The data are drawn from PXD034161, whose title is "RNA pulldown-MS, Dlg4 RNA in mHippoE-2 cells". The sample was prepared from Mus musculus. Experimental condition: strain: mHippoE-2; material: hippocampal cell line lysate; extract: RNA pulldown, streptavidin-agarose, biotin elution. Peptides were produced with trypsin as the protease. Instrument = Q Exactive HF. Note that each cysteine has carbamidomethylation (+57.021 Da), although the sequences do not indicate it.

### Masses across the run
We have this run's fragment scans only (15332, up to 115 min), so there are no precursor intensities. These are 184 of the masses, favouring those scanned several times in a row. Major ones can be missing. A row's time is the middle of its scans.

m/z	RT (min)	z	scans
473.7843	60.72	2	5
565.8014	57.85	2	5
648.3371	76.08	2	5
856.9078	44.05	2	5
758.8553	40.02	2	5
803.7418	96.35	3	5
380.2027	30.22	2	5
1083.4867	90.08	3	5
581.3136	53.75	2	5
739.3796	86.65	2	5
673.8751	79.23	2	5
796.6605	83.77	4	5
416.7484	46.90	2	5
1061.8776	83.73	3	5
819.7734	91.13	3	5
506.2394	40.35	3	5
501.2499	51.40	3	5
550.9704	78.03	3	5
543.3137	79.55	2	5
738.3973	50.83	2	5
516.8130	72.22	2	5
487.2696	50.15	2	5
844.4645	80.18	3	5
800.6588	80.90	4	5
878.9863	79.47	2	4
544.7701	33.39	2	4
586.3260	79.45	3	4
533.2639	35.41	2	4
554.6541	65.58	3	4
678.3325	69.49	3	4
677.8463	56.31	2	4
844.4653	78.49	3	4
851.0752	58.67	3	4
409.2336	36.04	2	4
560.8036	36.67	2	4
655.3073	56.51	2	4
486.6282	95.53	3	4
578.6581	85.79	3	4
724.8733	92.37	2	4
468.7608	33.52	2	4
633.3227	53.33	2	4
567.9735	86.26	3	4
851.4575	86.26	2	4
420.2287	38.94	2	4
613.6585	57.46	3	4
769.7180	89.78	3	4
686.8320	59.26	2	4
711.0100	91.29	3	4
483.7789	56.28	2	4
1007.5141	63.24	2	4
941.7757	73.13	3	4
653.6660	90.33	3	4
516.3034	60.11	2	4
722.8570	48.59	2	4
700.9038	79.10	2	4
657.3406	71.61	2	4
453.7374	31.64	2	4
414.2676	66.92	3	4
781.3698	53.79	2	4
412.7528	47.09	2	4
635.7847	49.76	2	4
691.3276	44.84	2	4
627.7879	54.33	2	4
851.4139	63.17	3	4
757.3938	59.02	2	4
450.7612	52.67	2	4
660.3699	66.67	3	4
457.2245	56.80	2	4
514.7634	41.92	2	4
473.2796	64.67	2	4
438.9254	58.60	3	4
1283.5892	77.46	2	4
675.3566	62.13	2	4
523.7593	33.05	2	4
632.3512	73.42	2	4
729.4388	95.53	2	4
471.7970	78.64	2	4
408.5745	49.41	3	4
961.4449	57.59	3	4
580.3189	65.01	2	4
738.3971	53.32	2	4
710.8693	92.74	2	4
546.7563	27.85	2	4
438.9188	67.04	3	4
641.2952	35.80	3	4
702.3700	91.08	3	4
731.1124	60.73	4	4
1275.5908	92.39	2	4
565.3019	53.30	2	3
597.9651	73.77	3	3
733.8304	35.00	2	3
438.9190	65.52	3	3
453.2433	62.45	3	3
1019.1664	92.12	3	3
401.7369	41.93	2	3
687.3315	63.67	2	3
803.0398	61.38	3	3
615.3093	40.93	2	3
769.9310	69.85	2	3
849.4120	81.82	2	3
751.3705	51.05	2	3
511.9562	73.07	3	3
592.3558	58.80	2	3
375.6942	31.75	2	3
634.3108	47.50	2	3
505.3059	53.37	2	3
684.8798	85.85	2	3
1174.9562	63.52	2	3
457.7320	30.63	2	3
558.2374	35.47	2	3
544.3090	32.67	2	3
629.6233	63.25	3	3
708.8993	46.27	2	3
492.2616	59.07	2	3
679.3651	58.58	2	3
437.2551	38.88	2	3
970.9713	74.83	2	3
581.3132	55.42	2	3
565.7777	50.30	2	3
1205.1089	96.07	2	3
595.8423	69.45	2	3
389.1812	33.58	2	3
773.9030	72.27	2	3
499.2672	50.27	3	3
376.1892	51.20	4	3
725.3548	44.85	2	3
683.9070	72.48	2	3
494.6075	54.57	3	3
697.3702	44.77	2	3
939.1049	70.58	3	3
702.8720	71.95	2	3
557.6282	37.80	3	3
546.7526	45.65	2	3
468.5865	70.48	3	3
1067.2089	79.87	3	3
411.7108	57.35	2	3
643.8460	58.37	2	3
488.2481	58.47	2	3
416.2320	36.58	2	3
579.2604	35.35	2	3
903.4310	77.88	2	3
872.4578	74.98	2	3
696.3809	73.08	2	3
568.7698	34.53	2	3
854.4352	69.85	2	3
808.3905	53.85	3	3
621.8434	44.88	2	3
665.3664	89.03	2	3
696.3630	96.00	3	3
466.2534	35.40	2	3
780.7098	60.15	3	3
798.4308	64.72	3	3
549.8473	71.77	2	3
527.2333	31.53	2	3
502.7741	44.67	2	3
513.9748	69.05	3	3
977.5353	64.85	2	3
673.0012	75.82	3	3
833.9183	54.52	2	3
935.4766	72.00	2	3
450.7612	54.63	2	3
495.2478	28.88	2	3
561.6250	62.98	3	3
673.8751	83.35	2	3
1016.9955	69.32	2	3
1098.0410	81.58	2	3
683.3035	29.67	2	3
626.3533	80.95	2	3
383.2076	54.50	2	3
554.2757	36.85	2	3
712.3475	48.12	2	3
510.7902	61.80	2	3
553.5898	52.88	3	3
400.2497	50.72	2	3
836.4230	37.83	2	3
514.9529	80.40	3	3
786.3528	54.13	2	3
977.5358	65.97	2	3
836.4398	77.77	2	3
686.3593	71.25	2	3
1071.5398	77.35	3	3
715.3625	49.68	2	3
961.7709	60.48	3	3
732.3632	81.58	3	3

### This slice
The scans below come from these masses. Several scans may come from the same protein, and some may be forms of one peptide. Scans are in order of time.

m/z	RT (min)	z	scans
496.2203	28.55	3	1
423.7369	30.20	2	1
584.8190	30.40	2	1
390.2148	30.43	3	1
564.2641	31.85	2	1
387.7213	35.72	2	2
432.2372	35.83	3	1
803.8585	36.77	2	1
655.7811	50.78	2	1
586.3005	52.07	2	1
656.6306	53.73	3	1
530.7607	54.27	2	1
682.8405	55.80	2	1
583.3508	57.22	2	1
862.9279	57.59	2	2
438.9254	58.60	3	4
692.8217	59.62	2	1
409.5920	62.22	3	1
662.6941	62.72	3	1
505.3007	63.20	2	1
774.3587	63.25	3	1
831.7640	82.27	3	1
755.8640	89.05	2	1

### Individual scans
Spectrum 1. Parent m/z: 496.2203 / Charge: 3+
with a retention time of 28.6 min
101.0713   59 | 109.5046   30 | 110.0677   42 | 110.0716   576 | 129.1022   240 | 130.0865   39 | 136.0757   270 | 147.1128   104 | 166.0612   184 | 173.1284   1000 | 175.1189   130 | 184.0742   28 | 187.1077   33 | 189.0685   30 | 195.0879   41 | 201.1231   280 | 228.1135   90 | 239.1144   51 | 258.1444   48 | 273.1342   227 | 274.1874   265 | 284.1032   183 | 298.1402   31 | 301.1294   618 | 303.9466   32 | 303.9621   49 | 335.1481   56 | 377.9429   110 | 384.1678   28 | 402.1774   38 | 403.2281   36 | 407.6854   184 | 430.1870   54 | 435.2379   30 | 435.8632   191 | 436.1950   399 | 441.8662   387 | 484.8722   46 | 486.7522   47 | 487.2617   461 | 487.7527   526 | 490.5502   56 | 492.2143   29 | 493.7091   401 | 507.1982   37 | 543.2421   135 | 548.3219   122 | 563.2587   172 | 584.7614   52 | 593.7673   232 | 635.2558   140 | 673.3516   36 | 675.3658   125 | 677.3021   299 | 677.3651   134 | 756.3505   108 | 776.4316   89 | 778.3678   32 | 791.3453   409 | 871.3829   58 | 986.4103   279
Top hit: no peptide assigned

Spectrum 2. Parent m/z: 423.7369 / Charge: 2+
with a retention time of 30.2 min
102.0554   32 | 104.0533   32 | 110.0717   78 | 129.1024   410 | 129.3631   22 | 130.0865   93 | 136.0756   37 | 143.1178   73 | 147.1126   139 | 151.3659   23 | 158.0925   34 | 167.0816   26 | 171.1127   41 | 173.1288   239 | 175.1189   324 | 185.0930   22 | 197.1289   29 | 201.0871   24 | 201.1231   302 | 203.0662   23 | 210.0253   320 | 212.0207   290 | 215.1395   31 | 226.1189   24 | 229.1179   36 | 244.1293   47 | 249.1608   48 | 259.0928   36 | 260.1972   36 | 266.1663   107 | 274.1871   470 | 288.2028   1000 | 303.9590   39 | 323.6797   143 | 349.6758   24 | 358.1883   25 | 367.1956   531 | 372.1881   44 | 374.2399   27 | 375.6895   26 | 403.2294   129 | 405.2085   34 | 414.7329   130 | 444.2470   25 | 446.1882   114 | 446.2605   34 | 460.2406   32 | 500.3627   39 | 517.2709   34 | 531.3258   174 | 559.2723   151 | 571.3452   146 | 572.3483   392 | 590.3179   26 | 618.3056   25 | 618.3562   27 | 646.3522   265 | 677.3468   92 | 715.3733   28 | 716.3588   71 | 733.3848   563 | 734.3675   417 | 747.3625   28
Top hit: LSDKDLR [99%]
From: Eukaryotic translation initiation factor 4E transporter (Eif4enif1, Q9EST3) (or a close relative)
Annotation: y1-NH3 = 158.0925; a2 = 173.1288; y1 = 175.1189; b2 = 201.1231; int(SD) = 203.0662; int(DL) = 229.1179; int(DK) = 244.1293; y4^2+ = 266.1663; y2 = 288.2028; y5^2+ = 323.6797; y6-H2O^2+ = 358.1883; y6^2+ = 367.1956; y3 = 403.2294; precursor-H2O^2+ = 414.7329; b4 = 444.2470; int(SDKD) = 446.1882; y4 = 531.3258; b5 = 559.2723; y5 = 646.3522; y6-H2O = 715.3733; y6-NH3 = 716.3588; y6 = 733.3848
Likely also present: IGSTDNIK/2 at m/z 424.23, with y1 = 147.1126; b2 = 171.1127; y2 = 260.1972; y3 = 374.2399; y5 = 590.3179; y6 = 677.3468; y7 = 734.3675

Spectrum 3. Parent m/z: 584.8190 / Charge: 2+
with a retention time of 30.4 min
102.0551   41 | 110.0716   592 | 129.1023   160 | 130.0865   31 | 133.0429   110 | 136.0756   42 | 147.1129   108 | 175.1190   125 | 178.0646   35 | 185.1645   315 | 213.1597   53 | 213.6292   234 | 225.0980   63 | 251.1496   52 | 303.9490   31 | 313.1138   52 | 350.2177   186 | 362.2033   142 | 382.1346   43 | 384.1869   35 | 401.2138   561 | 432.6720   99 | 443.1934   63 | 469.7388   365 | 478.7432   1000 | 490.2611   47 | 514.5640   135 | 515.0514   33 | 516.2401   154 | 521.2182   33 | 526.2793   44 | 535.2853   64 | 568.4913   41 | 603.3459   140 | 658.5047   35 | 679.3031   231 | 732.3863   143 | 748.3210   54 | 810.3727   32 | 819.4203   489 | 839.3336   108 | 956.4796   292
Top hit: VIHSELQGGTK [99%]
From: CD109 antigen (Cd109, Q8R422)
Annotation: imm E = 102.0551; imm H = 110.0716; y1-H2O = 129.1023; y1-NH3 = 130.0865; y1 = 147.1129; a2 = 185.1645; b2 = 213.1597; int(HS) = 225.0980; int(IH) = 251.1496; b3 = 350.2177; y4 = 362.2033; y9-H2O^2+ = 469.7388; y9^2+ = 478.7432; y5 = 490.2611; y10-H2O^2+ = 526.2793; y10^2+ = 535.2853; y6 = 603.3459; y7 = 732.3863; y8 = 819.4203; y9 = 956.4796
Likely also present: ESNCYDPER/2 at m/z 585.23, with y1 = 175.1190; y3 = 401.2138; y4 = 516.2401; y5 = 679.3031; y6 = 839.3336

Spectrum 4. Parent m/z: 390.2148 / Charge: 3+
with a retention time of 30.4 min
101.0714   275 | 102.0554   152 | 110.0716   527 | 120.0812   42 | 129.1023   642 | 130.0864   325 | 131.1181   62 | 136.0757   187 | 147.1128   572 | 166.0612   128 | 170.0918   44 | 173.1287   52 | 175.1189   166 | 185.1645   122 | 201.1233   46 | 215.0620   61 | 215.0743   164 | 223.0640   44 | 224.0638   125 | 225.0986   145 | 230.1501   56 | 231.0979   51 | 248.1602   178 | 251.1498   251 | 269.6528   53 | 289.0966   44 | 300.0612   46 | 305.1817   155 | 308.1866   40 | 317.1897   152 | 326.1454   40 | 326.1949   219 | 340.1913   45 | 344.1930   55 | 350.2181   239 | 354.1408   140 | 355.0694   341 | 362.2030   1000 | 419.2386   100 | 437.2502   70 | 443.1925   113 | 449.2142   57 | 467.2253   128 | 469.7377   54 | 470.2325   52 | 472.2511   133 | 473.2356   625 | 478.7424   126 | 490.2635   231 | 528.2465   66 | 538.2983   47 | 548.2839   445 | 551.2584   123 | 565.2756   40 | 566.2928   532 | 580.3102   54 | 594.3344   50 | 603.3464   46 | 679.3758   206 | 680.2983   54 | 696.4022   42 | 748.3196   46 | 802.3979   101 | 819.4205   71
Same neutral mass as scan 3, at another charge and at about the same time. Shared peaks include scan 3's b3, y1, y4, y5, y6, y8 and y9^2+.
Top hit: VIHSELQGGTK [99%]
From: CD109 antigen (Cd109, Q8R422)
Annotation: imm Q = 101.0714; imm E = 102.0554; imm H = 110.0716; y1-H2O = 129.1023; y1-NH3 = 130.0864; y1 = 147.1128; a2 = 185.1645; int(HS) = 225.0986; y2-H2O = 230.1501; y2 = 248.1602; int(IH) = 251.1498; y3 = 305.1817; b6^2+ = 340.1913; y4-H2O = 344.1930; b3 = 350.2181; int(HSE) = 354.1408; y4 = 362.2030; b4-H2O = 419.2386; b4 = 437.2502; int(IHSE) = 467.2253; y9-H2O^2+ = 469.7377; y9-NH3^2+ = 470.2325; y5-H2O = 472.2511; y5-NH3 = 473.2356; y9^2+ = 478.7424; y5 = 490.2635; a5 = 538.2983; b5-H2O = 548.2839; b5 = 566.2928; y6 = 603.3464; b6 = 679.3758; y8-NH3 = 802.3979; y8 = 819.4205

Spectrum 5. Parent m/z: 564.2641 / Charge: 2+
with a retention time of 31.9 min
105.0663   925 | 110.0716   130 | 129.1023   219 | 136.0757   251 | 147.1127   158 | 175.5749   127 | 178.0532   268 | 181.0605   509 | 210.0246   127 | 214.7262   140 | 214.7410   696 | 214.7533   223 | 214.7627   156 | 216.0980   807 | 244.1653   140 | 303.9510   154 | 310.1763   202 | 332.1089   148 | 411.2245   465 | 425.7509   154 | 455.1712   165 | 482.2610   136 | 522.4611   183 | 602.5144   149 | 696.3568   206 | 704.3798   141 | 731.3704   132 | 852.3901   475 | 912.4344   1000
Top hit: SQSEDVATYK [99%]
From: Histone acetyltransferase KAT2A (Kat2a, Q9JHD2)
Annotation: y1-H2O = 129.1023; imm Y = 136.0757; y1 = 147.1127; b2 = 216.0980; y2 = 310.1763; int(SED) = 332.1089; y3 = 411.2245; y4 = 482.2610; y6 = 696.3568; y8 = 912.4344

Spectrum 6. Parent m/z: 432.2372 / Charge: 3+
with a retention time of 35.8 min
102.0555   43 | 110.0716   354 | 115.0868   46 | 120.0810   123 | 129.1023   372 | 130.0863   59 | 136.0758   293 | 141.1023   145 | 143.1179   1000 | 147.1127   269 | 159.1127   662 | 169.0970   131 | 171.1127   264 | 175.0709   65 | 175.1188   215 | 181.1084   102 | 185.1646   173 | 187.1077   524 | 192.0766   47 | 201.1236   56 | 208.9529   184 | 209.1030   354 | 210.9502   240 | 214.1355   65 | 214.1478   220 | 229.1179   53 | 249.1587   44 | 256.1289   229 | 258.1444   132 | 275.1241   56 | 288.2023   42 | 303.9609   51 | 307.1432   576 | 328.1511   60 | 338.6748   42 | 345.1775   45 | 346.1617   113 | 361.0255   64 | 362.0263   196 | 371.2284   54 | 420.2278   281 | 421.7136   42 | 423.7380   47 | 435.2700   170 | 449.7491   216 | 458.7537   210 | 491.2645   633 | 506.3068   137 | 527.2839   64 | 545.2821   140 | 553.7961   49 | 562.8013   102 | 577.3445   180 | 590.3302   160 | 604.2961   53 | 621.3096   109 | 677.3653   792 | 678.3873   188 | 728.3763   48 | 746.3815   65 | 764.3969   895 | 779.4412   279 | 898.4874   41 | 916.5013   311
Top hit: AVAHHTTAAFIR [99%]
From: 26S proteasome regulatory subunit 6B (Psmc4, P54775)
Annotation: imm H = 110.0716; imm F = 120.0810; a2 = 143.1179; b2 = 171.1127; y1 = 175.1188; y2 = 288.2023; int(TTAA) = 345.1775; int(AHH) = 346.1617; b9-H2O^2+ = 421.7136; y3 = 435.2700; y8-H2O^2+ = 449.7491; y8^2+ = 458.7537; y4 = 506.3068; y9^2+ = 527.2839; y10-H2O^2+ = 553.7961; y10^2+ = 562.8013; y5 = 577.3445; y6 = 678.3873; y7 = 779.4412; y8-H2O = 898.4874; y8 = 916.5013

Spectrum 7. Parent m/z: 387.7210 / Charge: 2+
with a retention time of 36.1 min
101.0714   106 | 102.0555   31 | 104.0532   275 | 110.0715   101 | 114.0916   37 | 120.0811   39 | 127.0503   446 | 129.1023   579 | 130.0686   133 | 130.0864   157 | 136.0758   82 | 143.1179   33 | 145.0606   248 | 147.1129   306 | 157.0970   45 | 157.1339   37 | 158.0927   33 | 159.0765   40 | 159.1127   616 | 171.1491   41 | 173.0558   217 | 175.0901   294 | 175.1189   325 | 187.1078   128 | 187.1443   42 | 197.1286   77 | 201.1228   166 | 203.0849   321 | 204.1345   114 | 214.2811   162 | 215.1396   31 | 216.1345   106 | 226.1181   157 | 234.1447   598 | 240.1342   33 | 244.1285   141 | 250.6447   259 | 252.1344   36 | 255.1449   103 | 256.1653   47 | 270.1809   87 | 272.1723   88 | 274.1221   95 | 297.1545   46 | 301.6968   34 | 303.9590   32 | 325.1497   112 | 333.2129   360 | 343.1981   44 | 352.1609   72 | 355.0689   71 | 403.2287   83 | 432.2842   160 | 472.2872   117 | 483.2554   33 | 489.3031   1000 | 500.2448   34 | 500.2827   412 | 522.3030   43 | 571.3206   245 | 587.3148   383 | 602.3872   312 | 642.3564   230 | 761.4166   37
Top hit: GDLGVVSK [99%]
From: CD109 antigen (Cd109, Q8R422)
Annotation: y1-H2O = 129.1023; y1-NH3 = 130.0864; a2 = 145.0606; y1 = 147.1129; b2 = 173.0558; y2-H2O = 216.1345; y2 = 234.1447; int(GVV) = 256.1653; int(LGV) = 270.1809; y6^2+ = 301.6968; b4-H2O = 325.1497; y3 = 333.2129; int(GVVS) = 343.1981; y4 = 432.2842; y5 = 489.3031; y6 = 602.3872
Likely also present: MAAPIDR/2 at m/z 387.20, with y1 = 175.1189; b2 = 203.0849; b3 = 274.1221; y3 = 403.2287; y4 = 500.2827; y5 = 571.3206; y6 = 642.3564

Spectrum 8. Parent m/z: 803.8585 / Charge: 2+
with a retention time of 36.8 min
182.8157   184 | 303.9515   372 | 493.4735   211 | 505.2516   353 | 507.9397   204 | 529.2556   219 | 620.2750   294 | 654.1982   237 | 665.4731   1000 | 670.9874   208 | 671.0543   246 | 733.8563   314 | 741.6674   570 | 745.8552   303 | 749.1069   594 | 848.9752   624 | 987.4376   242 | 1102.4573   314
Top hit: SLREEQEDDGSWR [60%]
From: GRB10-interacting GYF protein 1 (Gigyf1, Q99MR1), if the peptide is right
Annotation: y4 = 505.2516; y5 = 620.2750; b8 = 987.4376; b9 = 1102.4573

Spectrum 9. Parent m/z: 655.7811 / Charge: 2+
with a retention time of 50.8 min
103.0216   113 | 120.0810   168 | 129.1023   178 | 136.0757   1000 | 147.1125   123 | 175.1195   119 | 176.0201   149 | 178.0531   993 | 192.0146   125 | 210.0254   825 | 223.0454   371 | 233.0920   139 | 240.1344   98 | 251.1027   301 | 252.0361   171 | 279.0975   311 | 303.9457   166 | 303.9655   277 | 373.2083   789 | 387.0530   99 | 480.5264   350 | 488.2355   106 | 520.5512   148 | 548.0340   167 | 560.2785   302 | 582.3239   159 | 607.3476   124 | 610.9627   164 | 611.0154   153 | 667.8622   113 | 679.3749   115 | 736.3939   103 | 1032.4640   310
Top hit: YDSDGVWDPEK [90%]
From: Eukaryotic translation initiation factor 4E transporter (Eif4enif1, Q9EST3)
Annotation: y1-H2O = 129.1023; imm Y = 136.0757; y1 = 147.1125; a2 = 251.1027; b2 = 279.0975; y3 = 373.2083; y4 = 488.2355; y9 = 1032.4640

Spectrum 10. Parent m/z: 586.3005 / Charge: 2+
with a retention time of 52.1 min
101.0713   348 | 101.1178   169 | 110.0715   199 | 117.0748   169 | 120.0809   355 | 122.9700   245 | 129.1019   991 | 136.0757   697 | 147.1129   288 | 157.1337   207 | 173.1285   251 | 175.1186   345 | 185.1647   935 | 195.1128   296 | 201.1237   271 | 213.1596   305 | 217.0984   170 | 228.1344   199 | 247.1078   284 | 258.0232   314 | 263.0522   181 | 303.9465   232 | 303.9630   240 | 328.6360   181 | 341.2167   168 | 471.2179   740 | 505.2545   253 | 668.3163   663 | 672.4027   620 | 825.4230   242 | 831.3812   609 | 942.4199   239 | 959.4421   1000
Top hit: IVQYYGCLR [99%]
From: Mitogen-activated protein kinase kinase kinase 2 (Map3k2, Q61083) (or a close relative)
Annotation: imm Q = 101.0713; imm Y = 136.0757; y1 = 175.1186; a2 = 185.1647; b2 = 213.1596; int(VQ) = 228.1344; b3 = 341.2167; y4 = 505.2545; y5 = 668.3163; y6 = 831.3812; y7-NH3 = 942.4199; y7 = 959.4421

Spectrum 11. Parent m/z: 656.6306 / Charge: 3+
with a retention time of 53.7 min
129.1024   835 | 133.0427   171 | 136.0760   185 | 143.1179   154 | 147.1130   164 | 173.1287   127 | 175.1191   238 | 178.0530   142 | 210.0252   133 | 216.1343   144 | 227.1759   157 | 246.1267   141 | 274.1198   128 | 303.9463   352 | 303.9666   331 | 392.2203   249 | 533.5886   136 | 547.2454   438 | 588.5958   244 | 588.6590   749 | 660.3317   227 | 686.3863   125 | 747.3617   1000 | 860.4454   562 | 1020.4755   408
Top hit: unidentified

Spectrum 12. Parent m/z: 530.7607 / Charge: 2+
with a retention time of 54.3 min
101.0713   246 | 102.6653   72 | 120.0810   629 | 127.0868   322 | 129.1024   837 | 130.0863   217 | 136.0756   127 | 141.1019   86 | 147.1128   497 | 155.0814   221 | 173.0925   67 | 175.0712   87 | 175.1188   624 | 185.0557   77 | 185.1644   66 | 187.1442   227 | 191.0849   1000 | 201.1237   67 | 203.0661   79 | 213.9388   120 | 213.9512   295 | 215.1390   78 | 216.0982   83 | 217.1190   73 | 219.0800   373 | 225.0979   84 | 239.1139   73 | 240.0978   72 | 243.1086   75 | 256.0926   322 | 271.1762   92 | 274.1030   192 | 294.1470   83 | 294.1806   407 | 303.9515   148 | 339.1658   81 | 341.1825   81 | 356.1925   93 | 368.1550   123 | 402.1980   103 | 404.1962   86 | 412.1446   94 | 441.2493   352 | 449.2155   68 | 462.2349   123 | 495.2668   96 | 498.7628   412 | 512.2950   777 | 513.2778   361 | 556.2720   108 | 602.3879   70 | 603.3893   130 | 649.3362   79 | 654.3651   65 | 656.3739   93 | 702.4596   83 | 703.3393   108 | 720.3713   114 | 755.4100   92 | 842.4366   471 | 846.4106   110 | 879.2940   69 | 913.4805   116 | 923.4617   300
Top hit: M(ox)ASTNVFFK [99%]
From: CD109 antigen (Cd109, Q8R422)
Annotation: imm F = 120.0810; y1-H2O = 129.1024; y1-NH3 = 130.0863; y1 = 147.1128; b2-CH4SO = 155.0814; a2 = 191.0849; b2 = 219.0800; y2 = 294.1806; int(STNV) = 402.1980; y3 = 441.2493; int(TNVF) = 462.2349; precursor-CH4SO^2+ = 498.7628; b6-CH4SO = 556.2720; y5 = 654.3651; b7-CH4SO = 703.3393; y6 = 755.4100; y7 = 842.4366; y8 = 913.4805

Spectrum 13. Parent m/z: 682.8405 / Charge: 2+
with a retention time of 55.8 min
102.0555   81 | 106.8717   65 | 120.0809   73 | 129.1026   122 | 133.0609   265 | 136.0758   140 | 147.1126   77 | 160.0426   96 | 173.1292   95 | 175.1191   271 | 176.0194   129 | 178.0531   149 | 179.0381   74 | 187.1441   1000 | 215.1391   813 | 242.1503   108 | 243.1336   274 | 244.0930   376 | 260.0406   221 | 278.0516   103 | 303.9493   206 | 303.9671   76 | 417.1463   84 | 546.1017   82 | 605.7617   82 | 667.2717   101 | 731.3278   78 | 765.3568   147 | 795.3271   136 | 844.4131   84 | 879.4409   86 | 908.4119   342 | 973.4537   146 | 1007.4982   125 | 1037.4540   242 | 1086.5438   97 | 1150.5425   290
Top hit: TLLELQM(ox)ESER [99%]
From: GRB10-interacting GYF protein 1 (Gigyf1, Q99MR1)
Annotation: imm E = 102.0555; y1 = 175.1191; a2 = 187.1441; b2 = 215.1391; int(LQ) = 242.1503; int(LE) = 243.1336; y5 = 667.2717; y6-CH4SO = 731.3278; y6 = 795.3271; y7-CH4SO = 844.4131; y7 = 908.4119; y8-CH4SO = 973.4537; y8 = 1037.4540; y9-CH4SO = 1086.5438; y9 = 1150.5425

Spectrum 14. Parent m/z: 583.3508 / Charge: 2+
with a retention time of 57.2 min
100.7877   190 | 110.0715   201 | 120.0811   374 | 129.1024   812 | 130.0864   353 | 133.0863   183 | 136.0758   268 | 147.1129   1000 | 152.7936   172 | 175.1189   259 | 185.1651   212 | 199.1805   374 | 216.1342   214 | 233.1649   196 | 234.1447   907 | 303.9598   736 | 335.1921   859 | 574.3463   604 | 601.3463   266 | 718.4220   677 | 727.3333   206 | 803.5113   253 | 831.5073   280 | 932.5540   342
Top hit: RLIFSTITSK [90%]
From: 26S proteasome regulatory subunit 6B (Psmc4, P54775)
Annotation: imm F = 120.0811; y1-H2O = 129.1024; y1-NH3 = 130.0864; y1 = 147.1129; y2-H2O = 216.1342; y2 = 234.1447; y3 = 335.1921; precursor-H2O^2+ = 574.3463; b6 = 718.4220; a7 = 803.5113; b7 = 831.5073; b8 = 932.5540

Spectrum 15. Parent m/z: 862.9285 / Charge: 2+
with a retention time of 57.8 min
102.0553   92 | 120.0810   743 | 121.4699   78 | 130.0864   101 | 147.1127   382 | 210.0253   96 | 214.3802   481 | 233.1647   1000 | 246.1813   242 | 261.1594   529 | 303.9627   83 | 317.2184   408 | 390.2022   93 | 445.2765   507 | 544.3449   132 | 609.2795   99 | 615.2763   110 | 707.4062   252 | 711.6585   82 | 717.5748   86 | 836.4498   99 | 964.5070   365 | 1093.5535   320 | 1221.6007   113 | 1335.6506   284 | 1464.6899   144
Top hit: FLENQEQEYVQAVK [99%]
From: Annexin A1 (Anxa1, P10107)
Annotation: imm E = 102.0553; imm F = 120.0810; y1-NH3 = 130.0864; y1 = 147.1127; a2 = 233.1647; y2 = 246.1813; b2 = 261.1594; y3 = 317.2184; b3 = 390.2022; y4 = 445.2765; y5 = 544.3449; b5-NH3 = 615.2763; y6 = 707.4062; y7 = 836.4498; y8 = 964.5070; y9 = 1093.5535; y10 = 1221.6007; y11 = 1335.6506; y12 = 1464.6899

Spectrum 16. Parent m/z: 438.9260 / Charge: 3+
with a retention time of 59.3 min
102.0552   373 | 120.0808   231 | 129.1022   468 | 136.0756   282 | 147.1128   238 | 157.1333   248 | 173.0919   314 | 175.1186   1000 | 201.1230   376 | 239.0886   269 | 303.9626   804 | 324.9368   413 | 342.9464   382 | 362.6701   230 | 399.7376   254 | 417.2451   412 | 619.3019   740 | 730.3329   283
Top hit: not identified

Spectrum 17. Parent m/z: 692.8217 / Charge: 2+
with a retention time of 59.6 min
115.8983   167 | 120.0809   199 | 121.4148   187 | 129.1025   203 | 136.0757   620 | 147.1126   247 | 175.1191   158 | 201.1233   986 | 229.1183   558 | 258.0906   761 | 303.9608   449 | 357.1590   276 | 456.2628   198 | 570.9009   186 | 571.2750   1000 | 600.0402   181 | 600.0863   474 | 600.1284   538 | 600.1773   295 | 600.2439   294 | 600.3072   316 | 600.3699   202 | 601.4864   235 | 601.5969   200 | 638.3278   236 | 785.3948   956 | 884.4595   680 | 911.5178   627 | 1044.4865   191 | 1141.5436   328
Top hit: DGAPCVFGGSVYR [99%]
From: CCN family member 2 (Ccn2, P29268)
Annotation: imm F = 120.0809; imm Y = 136.0757; y1 = 175.1191; int(PCV) = 357.1590; y10^2+ = 571.2750; b6 = 600.2439; y6 = 638.3278; y7 = 785.3948; y8 = 884.4595; y9 = 1044.4865; y10 = 1141.5436

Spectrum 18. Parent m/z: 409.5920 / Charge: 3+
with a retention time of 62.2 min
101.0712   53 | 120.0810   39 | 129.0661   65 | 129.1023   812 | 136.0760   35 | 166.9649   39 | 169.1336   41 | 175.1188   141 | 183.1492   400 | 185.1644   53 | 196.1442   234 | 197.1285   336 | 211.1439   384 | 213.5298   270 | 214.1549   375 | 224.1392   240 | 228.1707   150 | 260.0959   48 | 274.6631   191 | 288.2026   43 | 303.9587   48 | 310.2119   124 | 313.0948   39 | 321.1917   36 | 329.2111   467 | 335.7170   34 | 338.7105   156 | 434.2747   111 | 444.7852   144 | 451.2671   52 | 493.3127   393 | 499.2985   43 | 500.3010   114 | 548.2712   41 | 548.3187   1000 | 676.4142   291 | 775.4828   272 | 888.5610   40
Top hit: QLPLVKPYLR [99%]
From: Clathrin heavy chain 1 (Cltc, Q68FD5)
Annotation: a1 = 101.0712; imm Y = 136.0760; y1 = 175.1188; int(LP-CO) = 183.1492; int(LP) = 211.1439; a2 = 214.1549; b2-H2O = 224.1392; int(VK) = 228.1707; y4^2+ = 274.6631; y2 = 288.2026; int(PLV) = 310.2119; b3-H2O = 321.1917; y8^3+ = 329.2111; y5^2+ = 338.7105; b4-H2O = 434.2747; y7^2+ = 444.7852; y3 = 451.2671; y8^2+ = 493.3127; y4 = 548.3187; y5 = 676.4142; y6 = 775.4828; y7 = 888.5610

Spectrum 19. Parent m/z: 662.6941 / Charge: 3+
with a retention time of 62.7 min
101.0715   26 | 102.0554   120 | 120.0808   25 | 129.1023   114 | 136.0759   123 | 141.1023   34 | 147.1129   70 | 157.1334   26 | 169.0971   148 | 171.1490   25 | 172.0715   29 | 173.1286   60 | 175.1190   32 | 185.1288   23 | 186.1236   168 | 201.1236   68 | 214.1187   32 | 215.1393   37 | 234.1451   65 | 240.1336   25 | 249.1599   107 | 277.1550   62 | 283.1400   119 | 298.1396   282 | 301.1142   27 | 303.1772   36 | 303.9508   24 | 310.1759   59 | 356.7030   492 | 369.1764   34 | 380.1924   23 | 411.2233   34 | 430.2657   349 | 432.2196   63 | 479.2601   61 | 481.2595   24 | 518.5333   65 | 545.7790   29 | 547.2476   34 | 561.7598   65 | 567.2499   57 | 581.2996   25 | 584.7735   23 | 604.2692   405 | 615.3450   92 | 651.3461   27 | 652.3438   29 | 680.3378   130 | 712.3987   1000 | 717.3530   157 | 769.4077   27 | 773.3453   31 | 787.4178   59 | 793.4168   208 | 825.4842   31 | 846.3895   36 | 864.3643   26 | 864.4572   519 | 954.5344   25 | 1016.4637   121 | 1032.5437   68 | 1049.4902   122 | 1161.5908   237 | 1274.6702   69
Top hit: NVESHLLAPAEIPGQPVSK [99%]
From: Eukaryotic translation initiation factor 4E transporter (Eif4enif1, Q9EST3)
Annotation: imm Q = 101.0715; imm E = 102.0554; y1-H2O = 129.1023; int(AP-CO) = 141.1023; y1 = 147.1129; int(LA-CO) = 157.1334; int(AP) = 169.0971; int(LA) = 185.1288; a2 = 186.1236; b2 = 214.1187; y2 = 234.1451; int(APA) = 240.1336; int(PGQ) = 283.1400; int(PAE) = 298.1396; y7^2+ = 356.7030; int(APAE) = 369.1764; int(PGQP) = 380.1924; int(PAEI) = 411.2233; y4 = 430.2657; int(PGQPV) = 479.2601; b9^2+ = 481.2595; b5 = 567.2499; b11^2+ = 581.2996; y6 = 615.3450; a6 = 652.3438; b6 = 680.3378; y7 = 712.3987; b7 = 793.4168; y8 = 825.4842; b8 = 864.4572; y9 = 954.5344; b10 = 1032.5437; b11 = 1161.5908; b12 = 1274.6702

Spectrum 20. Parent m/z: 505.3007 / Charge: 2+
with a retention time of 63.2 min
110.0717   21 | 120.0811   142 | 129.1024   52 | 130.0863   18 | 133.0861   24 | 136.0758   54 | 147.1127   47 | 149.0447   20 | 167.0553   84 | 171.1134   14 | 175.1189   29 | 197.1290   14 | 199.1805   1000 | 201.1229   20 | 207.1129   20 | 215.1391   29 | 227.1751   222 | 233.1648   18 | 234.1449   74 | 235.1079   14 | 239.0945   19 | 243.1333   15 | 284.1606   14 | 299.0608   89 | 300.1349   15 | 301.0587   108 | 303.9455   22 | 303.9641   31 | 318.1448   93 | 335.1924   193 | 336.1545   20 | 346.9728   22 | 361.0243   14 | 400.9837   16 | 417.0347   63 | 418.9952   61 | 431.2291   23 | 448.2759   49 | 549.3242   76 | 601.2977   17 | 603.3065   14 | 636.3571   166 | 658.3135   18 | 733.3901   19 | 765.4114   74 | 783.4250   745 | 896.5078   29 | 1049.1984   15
Compared with scan 14, this peptide measures about 156.10 Da lighter. Shared peaks include scan 14's y1, y2 and y3.
Top hit: LIFSTITSK [99%]
From: 26S proteasome regulatory subunit 6B (Psmc4, P54775)
Annotation: imm F = 120.0811; y1-H2O = 129.1024; y1-NH3 = 130.0863; y1 = 147.1127; int(TI-H2O) = 197.1290; a2 = 199.1805; int(FS-CO) = 207.1129; int(TI) = 215.1391; b2 = 227.1751; y2 = 234.1449; int(FS) = 235.1079; int(FST-H2O) = 318.1448; y3 = 335.1924; int(FST) = 336.1545; y4 = 448.2759; y5 = 549.3242; y6 = 636.3571; y7-H2O = 765.4114; y7 = 783.4250; y8 = 896.5078

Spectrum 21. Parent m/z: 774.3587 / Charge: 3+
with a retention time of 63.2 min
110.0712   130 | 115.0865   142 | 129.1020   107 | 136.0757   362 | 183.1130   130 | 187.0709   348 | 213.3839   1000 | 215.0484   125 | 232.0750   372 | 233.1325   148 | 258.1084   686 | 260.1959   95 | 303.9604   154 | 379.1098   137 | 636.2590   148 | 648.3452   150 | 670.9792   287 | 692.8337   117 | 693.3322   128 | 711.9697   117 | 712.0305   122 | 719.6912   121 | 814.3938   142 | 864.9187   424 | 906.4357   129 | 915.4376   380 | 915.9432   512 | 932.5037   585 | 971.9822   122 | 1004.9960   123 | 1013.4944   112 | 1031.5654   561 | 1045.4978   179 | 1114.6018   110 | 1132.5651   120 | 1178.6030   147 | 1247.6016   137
Top hit: ACM(ox)LTTATAHDGDVNVISWSR [90%]
From: Glutamate-rich WD repeat-containing protein 1 (Grwd1, Q810D6)
Annotation: imm H = 110.0712; b2 = 232.0750; b3 = 379.1098; y5 = 648.3452; y12^2+ = 692.8337; y12^2+ iso1 = 693.3322; y15^2+ = 814.3938; y16^2+ = 864.9187; y17-H2O^2+ = 906.4357; y17^2+ = 915.4376; y17^2+ iso1 = 915.9432; y18^2+ = 971.9822; y19-CH4SO^2+ = 1013.4944; y19^2+ = 1045.4978; y10 = 1132.5651; y11 = 1247.6016
Likely also present: DAALM(ox)VTNDGATILK/2 at m/z 774.90, with b2 = 187.0709; b3 = 258.1084; y2 = 260.1959; y9 = 932.5037; y10 = 1031.5654; y11 = 1178.6030

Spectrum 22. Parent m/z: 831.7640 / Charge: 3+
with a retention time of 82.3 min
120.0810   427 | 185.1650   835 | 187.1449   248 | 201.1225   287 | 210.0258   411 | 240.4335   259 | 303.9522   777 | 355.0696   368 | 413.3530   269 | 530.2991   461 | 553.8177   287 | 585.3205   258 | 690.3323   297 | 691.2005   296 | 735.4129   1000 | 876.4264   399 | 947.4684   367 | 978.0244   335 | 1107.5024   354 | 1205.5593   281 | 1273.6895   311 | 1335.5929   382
Top hit: IVSGHLQPNLVDLCASVAELDDK [90%]
From: Nuclear pore complex protein Nup93 (Nup93, Q8BJ71)
Annotation: a2 = 185.1650; b10^2+ = 530.2991; y6 = 690.3323; b7 = 735.4129; y8 = 876.4264; y9 = 947.4684; y10 = 1107.5024; b12 = 1273.6895; y12 = 1335.5929

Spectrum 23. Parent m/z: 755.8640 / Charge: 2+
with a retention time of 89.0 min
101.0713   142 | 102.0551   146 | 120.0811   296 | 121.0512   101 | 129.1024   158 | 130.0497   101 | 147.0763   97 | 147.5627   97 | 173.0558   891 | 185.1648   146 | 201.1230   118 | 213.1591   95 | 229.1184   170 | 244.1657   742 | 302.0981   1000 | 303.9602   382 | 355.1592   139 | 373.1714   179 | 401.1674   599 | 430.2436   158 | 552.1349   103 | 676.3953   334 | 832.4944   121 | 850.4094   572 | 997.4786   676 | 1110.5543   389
Top hit: GDEVIFGEFSWPK [99%]
From: Parafibromin (Cdc73, Q8JZM7)
Annotation: imm E = 102.0551; imm F = 120.0811; y1-H2O = 129.1024; b2 = 173.0558; int(VI-CO) = 185.1648; int(EV-CO) = 201.1230; int(VI) = 213.1591; int(EV) = 229.1184; y2 = 244.1657; b3 = 302.0981; a4 = 373.1714; b4 = 401.1674; y3 = 430.2436; y7 = 850.4094; y8 = 997.4786; y9 = 1110.5543

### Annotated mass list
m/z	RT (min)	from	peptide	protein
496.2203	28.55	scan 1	unknown	-
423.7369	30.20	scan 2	LSDKDLR	Eif4enif1 (or a close relative)
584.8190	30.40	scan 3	VIHSELQGGTK	Cd109
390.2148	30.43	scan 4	VIHSELQGGTK	Cd109
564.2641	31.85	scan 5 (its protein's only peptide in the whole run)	SQSEDVATYK	Kat2a (rests on one peptide)
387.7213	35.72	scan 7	GDLGVVSK	Cd109
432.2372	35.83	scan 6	AVAHHTTAAFIR	Psmc4
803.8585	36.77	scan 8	SLREEQEDDGSWR (uncertain)	Gigyf1, if the peptide is right
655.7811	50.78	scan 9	YDSDGVWDPEK	Eif4enif1
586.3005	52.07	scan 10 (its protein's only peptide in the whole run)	IVQYYGCLR	Map3k2 (or a close relative) (rests on one peptide)
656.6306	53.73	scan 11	unknown	-
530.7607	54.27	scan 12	M(ox)ASTNVFFK	Cd109
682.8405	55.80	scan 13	TLLELQM(ox)ESER	Gigyf1
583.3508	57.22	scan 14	RLIFSTITSK	Psmc4
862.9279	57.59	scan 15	FLENQEQEYVQAVK	Anxa1
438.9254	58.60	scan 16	unknown	-
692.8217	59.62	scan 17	DGAPCVFGGSVYR	Ccn2
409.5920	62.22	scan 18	QLPLVKPYLR	Cltc
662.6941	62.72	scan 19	NVESHLLAPAEIPGQPVSK	Eif4enif1
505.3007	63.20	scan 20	LIFSTITSK	Psmc4
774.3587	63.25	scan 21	ACM(ox)LTTATAHDGDVNVISWSR	Grwd1
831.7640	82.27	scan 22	IVSGHLQPNLVDLCASVAELDDK	Nup93
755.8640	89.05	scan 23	GDEVIFGEFSWPK	Cdc73

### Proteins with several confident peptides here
- Scans 2, 9 and 19: 3 peptides of Eukaryotic translation initiation factor 4E transporter (Eif4enif1, Q9EST3). These scans cover residues 54-64, 171-177 and 505-523 of its 983 residues. 1 of the peptides could also come from a close relative.
- Scans 3, 4, 7 and 12: 3 peptides of CD109 antigen (Cd109, Q8R422). These scans cover residues 183-190, 342-350 and 1035-1045 of its 1442 residues.
- Scans 6, 14 and 20: 3 peptides of 26S proteasome regulatory subunit 6B (Psmc4, P54775). These scans cover residues 218-229 and 342-351 of its 418 residues.